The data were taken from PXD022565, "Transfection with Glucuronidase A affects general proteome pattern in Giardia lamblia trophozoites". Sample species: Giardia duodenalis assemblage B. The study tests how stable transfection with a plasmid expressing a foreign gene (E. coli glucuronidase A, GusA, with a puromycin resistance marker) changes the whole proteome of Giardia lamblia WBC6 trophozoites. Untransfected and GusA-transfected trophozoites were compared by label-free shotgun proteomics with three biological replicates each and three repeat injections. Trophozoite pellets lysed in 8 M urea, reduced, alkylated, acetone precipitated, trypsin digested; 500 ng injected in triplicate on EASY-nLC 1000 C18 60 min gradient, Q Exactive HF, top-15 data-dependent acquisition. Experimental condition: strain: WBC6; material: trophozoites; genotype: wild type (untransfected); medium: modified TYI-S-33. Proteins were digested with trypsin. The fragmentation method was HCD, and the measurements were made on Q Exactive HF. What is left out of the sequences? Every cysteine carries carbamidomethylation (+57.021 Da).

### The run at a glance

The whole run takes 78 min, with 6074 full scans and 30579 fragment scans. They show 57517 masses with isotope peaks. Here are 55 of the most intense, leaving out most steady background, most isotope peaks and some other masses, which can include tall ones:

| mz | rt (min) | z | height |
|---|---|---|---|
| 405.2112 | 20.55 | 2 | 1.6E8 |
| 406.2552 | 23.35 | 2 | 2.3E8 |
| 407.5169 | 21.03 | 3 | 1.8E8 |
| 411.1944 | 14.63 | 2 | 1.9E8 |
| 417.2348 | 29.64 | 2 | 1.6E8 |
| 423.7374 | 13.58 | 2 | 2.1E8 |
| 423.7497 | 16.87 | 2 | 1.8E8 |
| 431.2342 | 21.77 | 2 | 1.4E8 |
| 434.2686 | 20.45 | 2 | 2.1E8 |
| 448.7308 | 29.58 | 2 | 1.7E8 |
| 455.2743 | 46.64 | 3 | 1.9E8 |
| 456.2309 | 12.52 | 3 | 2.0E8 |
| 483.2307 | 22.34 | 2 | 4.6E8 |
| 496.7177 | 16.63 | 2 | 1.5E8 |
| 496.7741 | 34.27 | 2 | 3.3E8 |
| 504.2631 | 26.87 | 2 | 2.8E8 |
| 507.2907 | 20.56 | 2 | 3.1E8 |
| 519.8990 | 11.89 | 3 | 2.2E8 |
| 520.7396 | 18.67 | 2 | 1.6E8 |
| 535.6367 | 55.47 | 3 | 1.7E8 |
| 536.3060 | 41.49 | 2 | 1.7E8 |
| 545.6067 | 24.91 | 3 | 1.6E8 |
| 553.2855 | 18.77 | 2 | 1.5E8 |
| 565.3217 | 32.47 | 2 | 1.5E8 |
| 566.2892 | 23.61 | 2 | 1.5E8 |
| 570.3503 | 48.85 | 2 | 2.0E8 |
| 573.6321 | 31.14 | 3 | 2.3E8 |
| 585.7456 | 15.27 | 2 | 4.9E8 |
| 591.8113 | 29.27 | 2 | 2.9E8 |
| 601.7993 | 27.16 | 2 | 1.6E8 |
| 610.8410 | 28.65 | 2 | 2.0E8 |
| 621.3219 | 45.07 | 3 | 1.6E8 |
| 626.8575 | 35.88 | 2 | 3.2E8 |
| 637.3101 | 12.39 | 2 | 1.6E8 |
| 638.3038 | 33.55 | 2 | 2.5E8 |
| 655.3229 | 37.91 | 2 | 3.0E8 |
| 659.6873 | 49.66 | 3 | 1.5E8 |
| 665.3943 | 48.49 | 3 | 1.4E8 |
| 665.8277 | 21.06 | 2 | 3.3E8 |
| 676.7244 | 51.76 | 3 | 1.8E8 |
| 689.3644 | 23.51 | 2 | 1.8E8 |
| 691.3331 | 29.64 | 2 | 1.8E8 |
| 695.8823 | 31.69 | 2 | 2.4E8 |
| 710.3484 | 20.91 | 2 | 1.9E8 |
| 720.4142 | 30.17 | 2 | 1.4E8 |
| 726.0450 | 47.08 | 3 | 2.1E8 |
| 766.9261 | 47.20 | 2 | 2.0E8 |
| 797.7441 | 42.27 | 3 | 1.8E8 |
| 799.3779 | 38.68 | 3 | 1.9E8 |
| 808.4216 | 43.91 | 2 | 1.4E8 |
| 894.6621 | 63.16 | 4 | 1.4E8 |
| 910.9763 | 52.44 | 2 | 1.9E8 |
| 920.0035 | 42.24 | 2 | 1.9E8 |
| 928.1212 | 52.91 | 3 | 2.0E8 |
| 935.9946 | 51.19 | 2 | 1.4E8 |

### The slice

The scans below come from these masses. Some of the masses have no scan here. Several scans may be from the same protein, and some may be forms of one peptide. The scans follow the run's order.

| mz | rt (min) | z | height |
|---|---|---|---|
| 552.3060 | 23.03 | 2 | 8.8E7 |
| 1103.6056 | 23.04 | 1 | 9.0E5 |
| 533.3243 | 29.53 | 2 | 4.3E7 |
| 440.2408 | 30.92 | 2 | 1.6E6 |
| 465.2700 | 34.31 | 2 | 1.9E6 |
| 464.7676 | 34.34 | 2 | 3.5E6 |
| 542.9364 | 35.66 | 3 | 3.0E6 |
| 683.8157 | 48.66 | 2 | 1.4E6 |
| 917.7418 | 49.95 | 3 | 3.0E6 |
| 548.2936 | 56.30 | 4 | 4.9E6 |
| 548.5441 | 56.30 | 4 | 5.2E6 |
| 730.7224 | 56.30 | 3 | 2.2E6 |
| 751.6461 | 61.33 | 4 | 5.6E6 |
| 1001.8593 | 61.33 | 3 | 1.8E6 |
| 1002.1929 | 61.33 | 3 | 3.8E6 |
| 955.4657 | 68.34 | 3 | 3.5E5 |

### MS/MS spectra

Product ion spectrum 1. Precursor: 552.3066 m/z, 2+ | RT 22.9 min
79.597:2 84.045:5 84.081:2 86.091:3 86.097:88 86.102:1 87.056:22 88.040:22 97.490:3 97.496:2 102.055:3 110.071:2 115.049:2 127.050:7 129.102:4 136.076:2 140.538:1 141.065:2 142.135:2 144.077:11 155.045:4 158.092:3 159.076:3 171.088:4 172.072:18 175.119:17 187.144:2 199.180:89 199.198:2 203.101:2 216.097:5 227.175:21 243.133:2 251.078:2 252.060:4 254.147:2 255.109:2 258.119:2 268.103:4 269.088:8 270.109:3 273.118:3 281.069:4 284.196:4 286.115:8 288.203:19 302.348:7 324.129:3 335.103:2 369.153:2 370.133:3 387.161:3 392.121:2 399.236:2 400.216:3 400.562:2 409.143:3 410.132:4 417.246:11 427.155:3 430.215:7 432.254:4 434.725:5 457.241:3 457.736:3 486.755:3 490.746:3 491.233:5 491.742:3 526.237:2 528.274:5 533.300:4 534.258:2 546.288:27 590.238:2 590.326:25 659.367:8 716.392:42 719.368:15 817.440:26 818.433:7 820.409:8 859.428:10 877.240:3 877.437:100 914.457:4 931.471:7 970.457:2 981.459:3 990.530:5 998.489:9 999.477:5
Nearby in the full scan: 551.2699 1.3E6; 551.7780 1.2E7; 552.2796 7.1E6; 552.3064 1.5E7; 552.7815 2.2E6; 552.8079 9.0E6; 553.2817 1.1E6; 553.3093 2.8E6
Identified fragments: 175.119 y(1) +R; 288.203 y(2) +I; 432.254 y(4) +SG; 533.300 y(5) +T; 590.326 y(6) +G; 719.368 y(7) +E; 820.409 y(8) +T; 877.437 y(9) +G; 990.530 y(10) +I; 227.175 b(2) +LI; 284.196 b(3) +G; 158.092 y(1)-NH3; 859.428 y(9)-H2O; 430.215 y(9)-H2O++; 486.755 y(10)-H2O++; 199.180 a(2); 141.065 int GT-H2O; 159.076 int GT; 84.045 Imm-E-H2O; 86.097 Imm-L/I; 102.055 Imm-E
Match: LIGTEGTSGIR
Conf.: 99%
Other candidates: none close
From: NADH oxidase lateral transfer candidate/ CoA-disulfide reductase NAD(P)H (QR46_4660, A0A132NMW1)
Likely interfering peptide: NGNTGLEELR, 2+, precursor 551.78. Ions: 172.072 b(2); 286.115 b(3); 387.161 b(4); 417.246 y(3); 546.288 y(4); 716.392 y(6); 817.440 y(7)

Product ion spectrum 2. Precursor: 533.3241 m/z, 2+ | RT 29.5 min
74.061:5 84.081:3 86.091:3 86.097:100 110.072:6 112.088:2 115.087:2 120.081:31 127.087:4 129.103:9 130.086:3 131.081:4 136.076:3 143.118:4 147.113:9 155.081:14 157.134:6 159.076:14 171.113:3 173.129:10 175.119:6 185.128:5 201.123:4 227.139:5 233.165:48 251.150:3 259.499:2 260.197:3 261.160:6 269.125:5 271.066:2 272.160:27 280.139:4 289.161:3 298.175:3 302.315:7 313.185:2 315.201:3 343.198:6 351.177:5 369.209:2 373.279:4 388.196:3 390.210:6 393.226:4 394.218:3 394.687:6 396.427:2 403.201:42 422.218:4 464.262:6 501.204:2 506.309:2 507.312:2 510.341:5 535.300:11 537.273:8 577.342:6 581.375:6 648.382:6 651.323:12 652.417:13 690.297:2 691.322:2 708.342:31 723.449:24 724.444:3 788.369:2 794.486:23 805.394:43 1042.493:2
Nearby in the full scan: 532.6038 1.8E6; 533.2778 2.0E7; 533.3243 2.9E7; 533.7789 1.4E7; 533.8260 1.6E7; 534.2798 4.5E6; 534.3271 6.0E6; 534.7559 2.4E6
Identified fragments: 147.113 y(1) +K; 260.197 y(2) +L; 373.279 y(3) +I; 510.341 y(4) +H; 581.375 y(5) +A; 652.417 y(6) +A; 723.449 y(7) +A; 794.486 y(8) +A; 159.076 b(2) +TG; 272.160 b(3) +L; 343.198 b(4) +A; 129.103 y(1)-H2O; 130.086 y(1)-NH3; 74.061 a(1); 131.081 a(2); 315.201 a(4); 280.139 int AAH; 313.185 int GLAA; 351.177 int AAAH; 393.226 int AAHI; 84.081 Imm-K-NH3; 86.097 Imm-L/I; 110.072 Imm-H
Match: TGLAAAAHILK
Conf.: 99%
Other candidates: none close
From: NADH oxidase lateral transfer candidate/ CoA-disulfide reductase NAD(P)H (QR46_4660, A0A132NMW1)
Likely interfering peptide: FIPGNFTNR, 2+, precursor 533.28. Ions: 175.119 y(1); 261.160 b(2); 289.161 y(2); 390.210 y(3); 651.323 y(5); 708.342 y(6); 805.394 y(7)

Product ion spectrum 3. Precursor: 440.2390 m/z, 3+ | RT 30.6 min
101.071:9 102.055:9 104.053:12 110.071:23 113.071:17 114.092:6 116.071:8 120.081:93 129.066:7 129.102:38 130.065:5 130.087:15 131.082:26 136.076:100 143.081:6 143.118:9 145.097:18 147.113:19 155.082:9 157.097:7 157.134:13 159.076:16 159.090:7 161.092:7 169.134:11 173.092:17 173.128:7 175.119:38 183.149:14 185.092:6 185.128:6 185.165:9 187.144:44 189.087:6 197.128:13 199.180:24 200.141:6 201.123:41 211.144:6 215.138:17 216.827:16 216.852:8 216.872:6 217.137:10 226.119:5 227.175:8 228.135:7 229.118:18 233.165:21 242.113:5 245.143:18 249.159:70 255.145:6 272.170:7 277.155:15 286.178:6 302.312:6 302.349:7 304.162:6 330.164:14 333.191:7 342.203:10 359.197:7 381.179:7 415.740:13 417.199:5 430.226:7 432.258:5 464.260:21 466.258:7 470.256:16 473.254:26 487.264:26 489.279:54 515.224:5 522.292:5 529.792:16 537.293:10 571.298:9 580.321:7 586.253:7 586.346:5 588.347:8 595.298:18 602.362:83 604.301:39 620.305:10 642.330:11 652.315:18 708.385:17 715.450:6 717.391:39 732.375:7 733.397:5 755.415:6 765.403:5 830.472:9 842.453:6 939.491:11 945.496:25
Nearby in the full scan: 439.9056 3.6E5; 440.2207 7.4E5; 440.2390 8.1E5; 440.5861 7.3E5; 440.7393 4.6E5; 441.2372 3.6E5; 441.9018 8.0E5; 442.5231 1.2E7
Identified fragments: 175.119 y(1) +R; 304.162 y(2) +E; 432.258 y(3) +K; 489.279 y(4) +G; 245.143 y(4)++; 604.301 y(5) +D; 717.391 y(6) +L; 359.197 y(6)++; 830.472 y(7) +I; 415.740 y(7)++; 945.496 y(8) +D; 473.254 y(8)++; 529.792 y(9)++ +L; 580.321 y(10)++ +T; 159.076 b(2) +AS; 242.113 b(3)-H2O; 131.082 a(2); 330.164 int TLD; 342.203 int LDI; 417.199 int STLD; 102.055 Imm-E
Match: ASTLDILDGKER via the M+1 peak
Conf.: 99%
Other candidates: none close

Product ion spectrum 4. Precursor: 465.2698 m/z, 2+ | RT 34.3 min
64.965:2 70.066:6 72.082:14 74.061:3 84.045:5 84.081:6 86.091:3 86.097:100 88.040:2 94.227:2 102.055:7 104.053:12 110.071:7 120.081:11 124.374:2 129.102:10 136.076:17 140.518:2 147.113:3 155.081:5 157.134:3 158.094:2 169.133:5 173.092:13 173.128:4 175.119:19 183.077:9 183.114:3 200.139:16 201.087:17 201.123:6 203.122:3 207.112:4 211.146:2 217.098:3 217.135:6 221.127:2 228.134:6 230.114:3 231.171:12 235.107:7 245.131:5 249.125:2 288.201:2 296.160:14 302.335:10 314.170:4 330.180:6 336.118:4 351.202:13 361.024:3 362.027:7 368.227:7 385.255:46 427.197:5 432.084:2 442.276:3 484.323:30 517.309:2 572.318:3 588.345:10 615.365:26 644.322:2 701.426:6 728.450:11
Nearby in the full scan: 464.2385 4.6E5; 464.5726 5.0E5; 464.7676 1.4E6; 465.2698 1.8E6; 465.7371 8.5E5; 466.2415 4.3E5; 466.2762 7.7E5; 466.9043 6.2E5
Identified fragments: 175.119 y(1) +R; 288.201 y(2) +I; 385.255 y(3) +P; 484.323 y(4) +V; 615.365 y(5) +M; 728.450 y(6) +L; 201.087 b(2) +EA; 314.170 b(3) +L; 158.094 y(1)-NH3; 368.227 y(3)-NH3; 183.077 b(2)-H2O; 296.160 b(3)-H2O; 427.197 b(4)-H2O; 102.055 a(1); 173.092 a(2); 211.146 int PI; 217.135 int LM-CO; 245.131 int LM; 70.066 Imm-P; 72.082 Imm-V; 84.045 Imm-E-H2O; 86.097 Imm-L/I; 104.053 Imm-M
Match: EALMVPIR via the M+1 peak
Conf.: 99%
Other candidates: none close

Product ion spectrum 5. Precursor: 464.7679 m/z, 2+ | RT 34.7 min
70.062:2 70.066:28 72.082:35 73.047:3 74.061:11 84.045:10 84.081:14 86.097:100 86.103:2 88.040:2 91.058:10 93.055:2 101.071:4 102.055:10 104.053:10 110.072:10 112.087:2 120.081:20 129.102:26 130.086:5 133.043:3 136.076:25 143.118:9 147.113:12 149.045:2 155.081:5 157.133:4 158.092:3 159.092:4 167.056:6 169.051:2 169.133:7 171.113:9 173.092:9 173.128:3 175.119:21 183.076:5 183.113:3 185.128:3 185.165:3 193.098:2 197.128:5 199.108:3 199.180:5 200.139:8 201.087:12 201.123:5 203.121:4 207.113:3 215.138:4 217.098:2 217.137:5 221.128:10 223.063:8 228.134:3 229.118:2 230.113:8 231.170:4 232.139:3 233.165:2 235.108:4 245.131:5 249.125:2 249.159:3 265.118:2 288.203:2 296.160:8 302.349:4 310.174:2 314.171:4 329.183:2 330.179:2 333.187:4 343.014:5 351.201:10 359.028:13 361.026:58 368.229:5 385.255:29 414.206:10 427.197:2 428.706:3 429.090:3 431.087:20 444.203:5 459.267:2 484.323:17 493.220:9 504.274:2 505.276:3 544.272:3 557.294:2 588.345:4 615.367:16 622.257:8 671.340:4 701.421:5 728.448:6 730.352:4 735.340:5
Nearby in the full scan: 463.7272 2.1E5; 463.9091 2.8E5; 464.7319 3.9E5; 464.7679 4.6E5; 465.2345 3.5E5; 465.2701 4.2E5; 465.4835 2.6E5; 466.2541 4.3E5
Identified fragments: 175.119 y(1) +R; 288.203 y(2) +I; 385.255 y(3) +P; 484.323 y(4) +V; 615.367 y(5) +M; 728.448 y(6) +L; 201.087 b(2) +EA; 314.171 b(3) +L; 158.092 y(1)-NH3; 368.229 y(3)-NH3; 183.076 b(2)-H2O; 296.160 b(3)-H2O; 427.197 b(4)-H2O; 102.055 a(1); 173.092 a(2); 70.066 Imm-P; 72.082 Imm-V; 84.045 Imm-E-H2O; 86.097 Imm-L/I; 104.053 Imm-M; 112.087 Imm-R-NH3
Match: EALMVPIR
Conf.: 99%
Other candidates: none close

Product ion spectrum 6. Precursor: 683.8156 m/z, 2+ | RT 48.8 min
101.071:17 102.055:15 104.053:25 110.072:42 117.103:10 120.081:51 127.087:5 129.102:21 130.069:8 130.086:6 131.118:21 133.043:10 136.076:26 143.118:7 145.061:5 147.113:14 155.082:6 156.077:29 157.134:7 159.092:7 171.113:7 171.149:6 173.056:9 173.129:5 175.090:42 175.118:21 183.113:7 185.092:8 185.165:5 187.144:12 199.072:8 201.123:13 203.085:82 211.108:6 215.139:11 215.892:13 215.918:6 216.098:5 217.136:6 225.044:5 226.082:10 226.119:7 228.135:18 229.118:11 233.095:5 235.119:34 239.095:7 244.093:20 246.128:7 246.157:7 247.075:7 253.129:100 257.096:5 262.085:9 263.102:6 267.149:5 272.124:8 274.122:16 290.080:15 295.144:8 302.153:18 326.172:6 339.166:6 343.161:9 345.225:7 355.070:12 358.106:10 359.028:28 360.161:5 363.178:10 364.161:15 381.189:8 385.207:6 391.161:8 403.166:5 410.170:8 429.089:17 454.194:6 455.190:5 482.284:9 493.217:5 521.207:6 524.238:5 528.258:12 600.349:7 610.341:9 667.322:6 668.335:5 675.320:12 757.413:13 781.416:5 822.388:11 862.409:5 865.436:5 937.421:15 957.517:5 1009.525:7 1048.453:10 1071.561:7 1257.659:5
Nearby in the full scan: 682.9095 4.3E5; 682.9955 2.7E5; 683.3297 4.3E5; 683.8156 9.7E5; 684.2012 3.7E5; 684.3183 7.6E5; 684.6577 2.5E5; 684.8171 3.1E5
Identified fragments: 156.077 y(1) +H; 253.129 y(2) +P; 381.189 y(3) +Q; 528.258 y(4) +F; 675.320 y(5) +F; 822.388 y(6) +F; 937.421 y(7) +D; 203.085 b(2) +MA; 302.153 b(3) +V; 235.119 y(2)-H2O; 363.178 y(3)-H2O; 364.161 y(3)-NH3; 1048.453 y(8)-NH3; 524.238 y(8)-H2O++; 175.090 a(2); 343.161 int VQD; 391.161 int QDF; 410.170 int DFF; 101.071 Imm-Q; 104.053 Imm-M; 110.072 Imm-H; 120.081 Imm-F
Match: MAVQDFFFQPH
Conf.: 99%
Other candidates: none close
From: NADH oxidase lateral transfer candidate/ CoA-disulfide reductase NAD(P)H (QR46_4660, A0A132NMW1)

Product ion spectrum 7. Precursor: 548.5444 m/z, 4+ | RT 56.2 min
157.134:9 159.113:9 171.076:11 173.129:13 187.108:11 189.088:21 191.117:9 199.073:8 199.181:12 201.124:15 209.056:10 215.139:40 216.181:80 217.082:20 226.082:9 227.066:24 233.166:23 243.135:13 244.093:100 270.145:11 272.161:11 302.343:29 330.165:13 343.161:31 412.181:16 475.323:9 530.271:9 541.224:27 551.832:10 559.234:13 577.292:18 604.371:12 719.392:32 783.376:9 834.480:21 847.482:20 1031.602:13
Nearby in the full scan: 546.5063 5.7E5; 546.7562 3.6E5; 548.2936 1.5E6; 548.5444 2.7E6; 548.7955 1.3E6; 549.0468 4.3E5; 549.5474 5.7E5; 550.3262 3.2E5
Identified fragments: 475.323 y(4); 159.113 y(4)+++; 604.371 y(5) +E; 719.392 y(6) +D; 847.482 y(7) +K; 1031.602 y(9) +AL; 551.832 y(10)++ +A; 244.093 b(2) +DQ; 343.161 b(3) +V; 559.234 b(5) +SE; 226.082 b(2)-H2O; 227.066 b(2)-NH3; 412.181 b(4)-H2O; 541.224 b(5)-H2O; 173.129 int SL-CO; 187.108 int VS; 189.088 int SE-CO; 199.073 int SE-H2O; 201.124 int SL; 215.139 int EL-CO; 217.082 int SE; 243.135 int EL; 272.161 int SLA; 330.165 int SEL
Match: DQVSELESSLAALKDELSKK via the M+1 peak
Conf.: 90%
Other candidates: none close

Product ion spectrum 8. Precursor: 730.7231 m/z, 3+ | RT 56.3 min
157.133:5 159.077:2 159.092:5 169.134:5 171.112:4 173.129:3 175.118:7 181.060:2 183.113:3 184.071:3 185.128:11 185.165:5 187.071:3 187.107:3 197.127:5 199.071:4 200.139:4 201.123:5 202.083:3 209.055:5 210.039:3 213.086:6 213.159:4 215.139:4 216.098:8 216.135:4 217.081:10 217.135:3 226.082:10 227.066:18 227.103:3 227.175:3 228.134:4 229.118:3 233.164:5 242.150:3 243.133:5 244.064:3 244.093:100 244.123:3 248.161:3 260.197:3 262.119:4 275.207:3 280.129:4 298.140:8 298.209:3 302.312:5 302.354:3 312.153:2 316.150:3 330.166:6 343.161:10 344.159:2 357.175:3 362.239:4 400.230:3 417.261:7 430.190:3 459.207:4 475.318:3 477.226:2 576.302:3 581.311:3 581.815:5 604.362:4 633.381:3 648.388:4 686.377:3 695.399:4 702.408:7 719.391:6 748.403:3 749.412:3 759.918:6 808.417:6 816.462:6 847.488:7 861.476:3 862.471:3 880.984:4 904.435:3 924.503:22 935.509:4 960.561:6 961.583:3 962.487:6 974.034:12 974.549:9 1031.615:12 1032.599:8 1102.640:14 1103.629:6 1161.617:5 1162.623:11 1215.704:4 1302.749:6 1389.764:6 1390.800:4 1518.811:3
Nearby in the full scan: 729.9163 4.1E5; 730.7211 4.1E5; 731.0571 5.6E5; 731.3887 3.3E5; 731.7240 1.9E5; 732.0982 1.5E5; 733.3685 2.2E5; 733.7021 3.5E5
Identified fragments: 275.207 y(2) +KK; 362.239 y(3) +S; 475.318 y(4) +L; 604.362 y(5) +E; 719.391 y(6) +D; 847.488 y(7) +K; 960.561 y(8) +L; 1031.615 y(9) +A; 1102.640 y(10) +A; 1302.749 y(12) +SL; 695.399 y(13)++ +S; 1518.811 y(14) +E; 759.918 y(14)++; 816.462 y(15)++ +L; 880.984 y(16)++ +E; 924.503 y(17)++ +S; 974.034 y(18)++ +V; 244.093 b(2) +DQ; 343.161 b(3) +V; 430.190 b(4) +S; 226.082 b(2)-H2O; 227.066 b(2)-NH3; 216.098 a(2); 157.133 int LA-CO; 173.129 int SL-CO; 183.113 int SL-H2O; 185.128 int LA; 187.107 int VS; 199.071 int SE-H2O; 200.139 int QV-CO; 201.123 int SL; 215.139 int EL-CO; 216.135 int SK; 217.081 int SE; 228.134 int QV; 243.133 int EL; 298.140 int VSE-H2O; 312.153 int SEL-H2O; 316.150 int VSE; 330.166 int SEL; 459.207 int SELE
Match: DQVSELESSLAALKDELSKK
Conf.: 99%
Other candidates: none close

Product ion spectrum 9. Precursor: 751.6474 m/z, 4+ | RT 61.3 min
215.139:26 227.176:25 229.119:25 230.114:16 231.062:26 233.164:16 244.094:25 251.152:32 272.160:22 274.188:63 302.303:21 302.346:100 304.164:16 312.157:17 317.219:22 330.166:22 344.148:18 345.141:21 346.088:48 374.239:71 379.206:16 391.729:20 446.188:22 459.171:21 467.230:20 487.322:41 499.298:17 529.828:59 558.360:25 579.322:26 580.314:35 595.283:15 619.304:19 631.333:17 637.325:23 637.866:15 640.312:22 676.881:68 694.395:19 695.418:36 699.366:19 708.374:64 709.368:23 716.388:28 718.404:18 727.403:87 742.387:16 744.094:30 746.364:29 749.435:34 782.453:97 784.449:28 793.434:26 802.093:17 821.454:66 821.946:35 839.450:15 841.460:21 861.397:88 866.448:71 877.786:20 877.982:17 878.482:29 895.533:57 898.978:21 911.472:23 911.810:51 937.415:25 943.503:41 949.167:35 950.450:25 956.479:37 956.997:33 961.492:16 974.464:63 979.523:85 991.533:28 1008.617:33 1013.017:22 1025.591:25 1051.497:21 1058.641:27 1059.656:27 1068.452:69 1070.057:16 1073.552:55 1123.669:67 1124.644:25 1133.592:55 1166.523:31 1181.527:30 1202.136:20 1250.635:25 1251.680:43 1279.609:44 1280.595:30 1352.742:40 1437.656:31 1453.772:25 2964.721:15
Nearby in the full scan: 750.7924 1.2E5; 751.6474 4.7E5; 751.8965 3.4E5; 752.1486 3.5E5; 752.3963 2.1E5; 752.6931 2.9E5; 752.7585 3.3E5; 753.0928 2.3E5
Identified fragments: 317.219 y(3) +IGK; 374.239 y(4) +G; 487.322 y(5) +L; 558.360 y(6) +A; 695.418 y(7) +H; 782.453 y(8) +S; 391.729 y(8)++; 895.533 y(9) +L; 1008.617 y(10) +L; 1352.742 y(13) +TQD; 676.881 y(13)++; 1453.772 y(14) +T; 727.403 y(14)++; 841.460 y(16)++ +DL; 898.978 y(17)++ +D; 956.479 y(18)++ +D; 1013.017 y(19)++ +L; 1133.592 y(22)++ +GAL; 1202.136 y(23)++ +H; 839.450 y(24)+++ +L; 877.786 y(25)+++ +D; 911.472 y(26)+++ +T; 949.167 y(27)+++ +L; 272.160 b(3) +SAL; 866.448 b(9); 979.523 b(10) +L; 718.404 y(14)-H2O++; 961.492 b(10)-H2O; 312.157 int LTD-H2O; 330.166 int LTD; 345.141 int TQD; 346.088 int DDD; 379.206 int LHGA; 446.188 int TTQD; 459.171 int LDDD; 911.810 y(26)+++ 13C
Match: SALTDLHGALLDDDLTTQDLLSHALGIGK
Conf.: 99%
Other candidates: none close
Likely interfering peptide: NGDYKDLMMIVLDDEIDVR, 3+, precursor 752.03. Ions: 274.188 y(2); 746.364 y(6); 861.397 y(7); 1068.452 b(9); 1073.552 y(9); 1181.527 b(10); 1280.595 b(11)

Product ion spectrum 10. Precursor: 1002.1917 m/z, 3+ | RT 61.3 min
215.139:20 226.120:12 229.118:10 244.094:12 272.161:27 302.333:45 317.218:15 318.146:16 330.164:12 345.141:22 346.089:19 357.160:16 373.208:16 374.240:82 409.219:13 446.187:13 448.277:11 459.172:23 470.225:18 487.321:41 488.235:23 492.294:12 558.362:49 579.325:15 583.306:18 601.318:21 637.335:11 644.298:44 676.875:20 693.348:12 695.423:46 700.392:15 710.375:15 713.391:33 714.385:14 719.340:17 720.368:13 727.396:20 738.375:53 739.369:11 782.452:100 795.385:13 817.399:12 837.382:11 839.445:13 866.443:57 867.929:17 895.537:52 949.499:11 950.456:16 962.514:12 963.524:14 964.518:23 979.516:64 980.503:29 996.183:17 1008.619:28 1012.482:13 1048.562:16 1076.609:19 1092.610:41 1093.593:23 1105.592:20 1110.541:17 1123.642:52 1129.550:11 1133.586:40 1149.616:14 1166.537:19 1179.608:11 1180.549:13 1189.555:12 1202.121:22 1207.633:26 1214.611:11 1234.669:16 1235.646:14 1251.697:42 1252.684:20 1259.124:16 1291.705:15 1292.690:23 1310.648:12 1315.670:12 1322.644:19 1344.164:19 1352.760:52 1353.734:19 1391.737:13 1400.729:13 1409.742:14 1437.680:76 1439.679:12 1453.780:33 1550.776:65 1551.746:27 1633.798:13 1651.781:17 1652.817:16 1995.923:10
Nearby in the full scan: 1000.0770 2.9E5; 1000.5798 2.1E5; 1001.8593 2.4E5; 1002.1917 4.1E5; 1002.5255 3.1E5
Identified fragments: 317.218 y(3) +IGK; 374.240 y(4) +G; 487.321 y(5) +L; 558.362 y(6) +A; 695.423 y(7) +H; 782.452 y(8) +S; 895.537 y(9) +L; 448.277 y(9)++; 1008.619 y(10) +L; 1123.642 y(11) +D; 1251.697 y(12) +Q; 1352.760 y(13) +T; 676.875 y(13)++; 1453.780 y(14) +T; 727.396 y(14)++; 1133.586 y(22)++; 1202.121 y(23)++ +H; 272.161 b(3) +SAL; 373.208 b(4) +T; 488.235 b(5) +D; 601.318 b(6) +L; 738.375 b(7) +H; 795.385 b(8) +G; 866.443 b(9) +A; 979.516 b(10) +L; 1092.610 b(11) +L; 1207.633 b(12) +D; 1322.644 b(13) +D; 1437.680 b(14) +D; 719.340 b(14)++; 1550.776 b(15) +L; 1995.923 b(19); 1259.124 b(24)++; 1315.670 b(25)++ +L; 1344.164 b(26)++ +G; 1400.729 b(27)++ +I; 1234.669 y(12)-NH3; 470.225 b(5)-H2O; 583.306 b(6)-H2O; 720.368 b(7)-H2O; 1633.798 b(16)-H2O; 817.399 b(16)-H2O++; 867.929 b(17)-H2O++; 1214.611 b(23)-H2O++; 1391.737 b(27)-H2O++; 996.183 precursor-NH3+++; 215.139 int LT; 229.118 int DL; 244.094 int QD; 330.164 int LTD; 345.141 int TQD; 346.089 int DDD; 409.219 int LSHA; 446.187 int TTQD; 459.172 int LDDD
Match: SALTDLHGALLDDDLTTQDLLSHALGIGK via the M+1 peak
Conf.: 99%
Other candidates: none close

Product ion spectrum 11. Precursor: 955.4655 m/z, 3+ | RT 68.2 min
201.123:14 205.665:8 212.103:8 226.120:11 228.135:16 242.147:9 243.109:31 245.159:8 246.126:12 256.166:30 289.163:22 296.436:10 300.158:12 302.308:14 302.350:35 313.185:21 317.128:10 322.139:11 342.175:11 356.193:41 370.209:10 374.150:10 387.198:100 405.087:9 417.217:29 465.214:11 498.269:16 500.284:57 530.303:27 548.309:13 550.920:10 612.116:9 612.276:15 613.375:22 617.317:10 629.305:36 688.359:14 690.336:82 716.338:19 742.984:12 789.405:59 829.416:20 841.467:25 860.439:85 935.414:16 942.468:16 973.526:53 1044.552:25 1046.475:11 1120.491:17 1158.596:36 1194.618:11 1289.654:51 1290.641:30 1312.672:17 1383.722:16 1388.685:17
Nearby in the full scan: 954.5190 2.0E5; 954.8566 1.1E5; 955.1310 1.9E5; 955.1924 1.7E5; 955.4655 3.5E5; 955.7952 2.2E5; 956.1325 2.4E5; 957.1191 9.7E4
Identified fragments: 289.163 y(2) +NR; 417.217 y(3) +Q; 530.303 y(4) +I; 690.336 y(5) +C; 789.405 y(6) +V; 860.439 y(7) +A; 973.526 y(8) +L; 1044.552 y(9) +A; 1158.596 y(10) +N; 1289.654 y(11) +M; 942.468 y(17)-H2O++; 228.135 int LGG; 243.109 int GGQ; 256.166 int ALA; 317.128 int GQM; 342.175 int VNQ; 356.193 int NQI; 370.209 int NALA; 374.150 int GGQM
Match: ILGGQMM(+15.99)SEASVNQIMNALAVCIQNR
Conf.: 45%
Other candidates: ILGGQM(+15.99)MSEASVNQIMNALAVCIQNR [45%]
Same sequence; the site is what is uncertain.
From: NADH oxidase lateral transfer candidate/ CoA-disulfide reductase NAD(P)H (QR46_4660, A0A132NMW1)

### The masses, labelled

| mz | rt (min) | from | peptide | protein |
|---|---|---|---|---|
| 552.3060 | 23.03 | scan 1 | LIGTEGTSGIR | NADH oxidase lateral transfer candidate/ CoA-disulfide reductase NAD(P)H (A0A132NMW1) |
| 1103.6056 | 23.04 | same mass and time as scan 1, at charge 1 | LIGTEGTSGIR | NADH oxidase lateral transfer candidate/ CoA-disulfide reductase NAD(P)H (A0A132NMW1) |
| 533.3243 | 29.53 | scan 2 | TGLAAAAHILK | NADH oxidase lateral transfer candidate/ CoA-disulfide reductase NAD(P)H (A0A132NMW1) |
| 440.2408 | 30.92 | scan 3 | ASTLDILDGKER via the M+1 peak | - |
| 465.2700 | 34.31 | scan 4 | EALMVPIR via the M+1 peak | - |
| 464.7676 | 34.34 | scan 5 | EALMVPIR | - |
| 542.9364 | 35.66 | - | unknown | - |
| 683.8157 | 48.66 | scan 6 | MAVQDFFFQPH | NADH oxidase lateral transfer candidate/ CoA-disulfide reductase NAD(P)H (A0A132NMW1) |
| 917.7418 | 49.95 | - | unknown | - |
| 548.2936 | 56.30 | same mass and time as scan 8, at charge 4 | DQVSELESSLAALKDELSKK | - |
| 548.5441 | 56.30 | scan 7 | DQVSELESSLAALKDELSKK via the M+1 peak | - |
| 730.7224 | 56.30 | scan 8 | DQVSELESSLAALKDELSKK | - |
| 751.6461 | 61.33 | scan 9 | SALTDLHGALLDDDLTTQDLLSHALGIGK | - |
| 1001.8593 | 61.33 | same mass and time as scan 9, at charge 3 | SALTDLHGALLDDDLTTQDLLSHALGIGK | - |
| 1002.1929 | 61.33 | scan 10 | SALTDLHGALLDDDLTTQDLLSHALGIGK via the M+1 peak | - |
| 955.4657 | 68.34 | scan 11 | ILGGQMM(+15.99)SEASVNQIMNALAVCIQNR (site uncertain) | NADH oxidase lateral transfer candidate/ CoA-disulfide reductase NAD(P)H (A0A132NMW1) |

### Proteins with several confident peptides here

- Scans 1, 2, 6 and 11: 4 peptides of NADH oxidase lateral transfer candidate/ CoA-disulfide reductase NAD(P)H (QR46_4660, A0A132NMW1). These scans cover residues 325-335, 341-351, 408-433 and 439-449 of its 469 residues.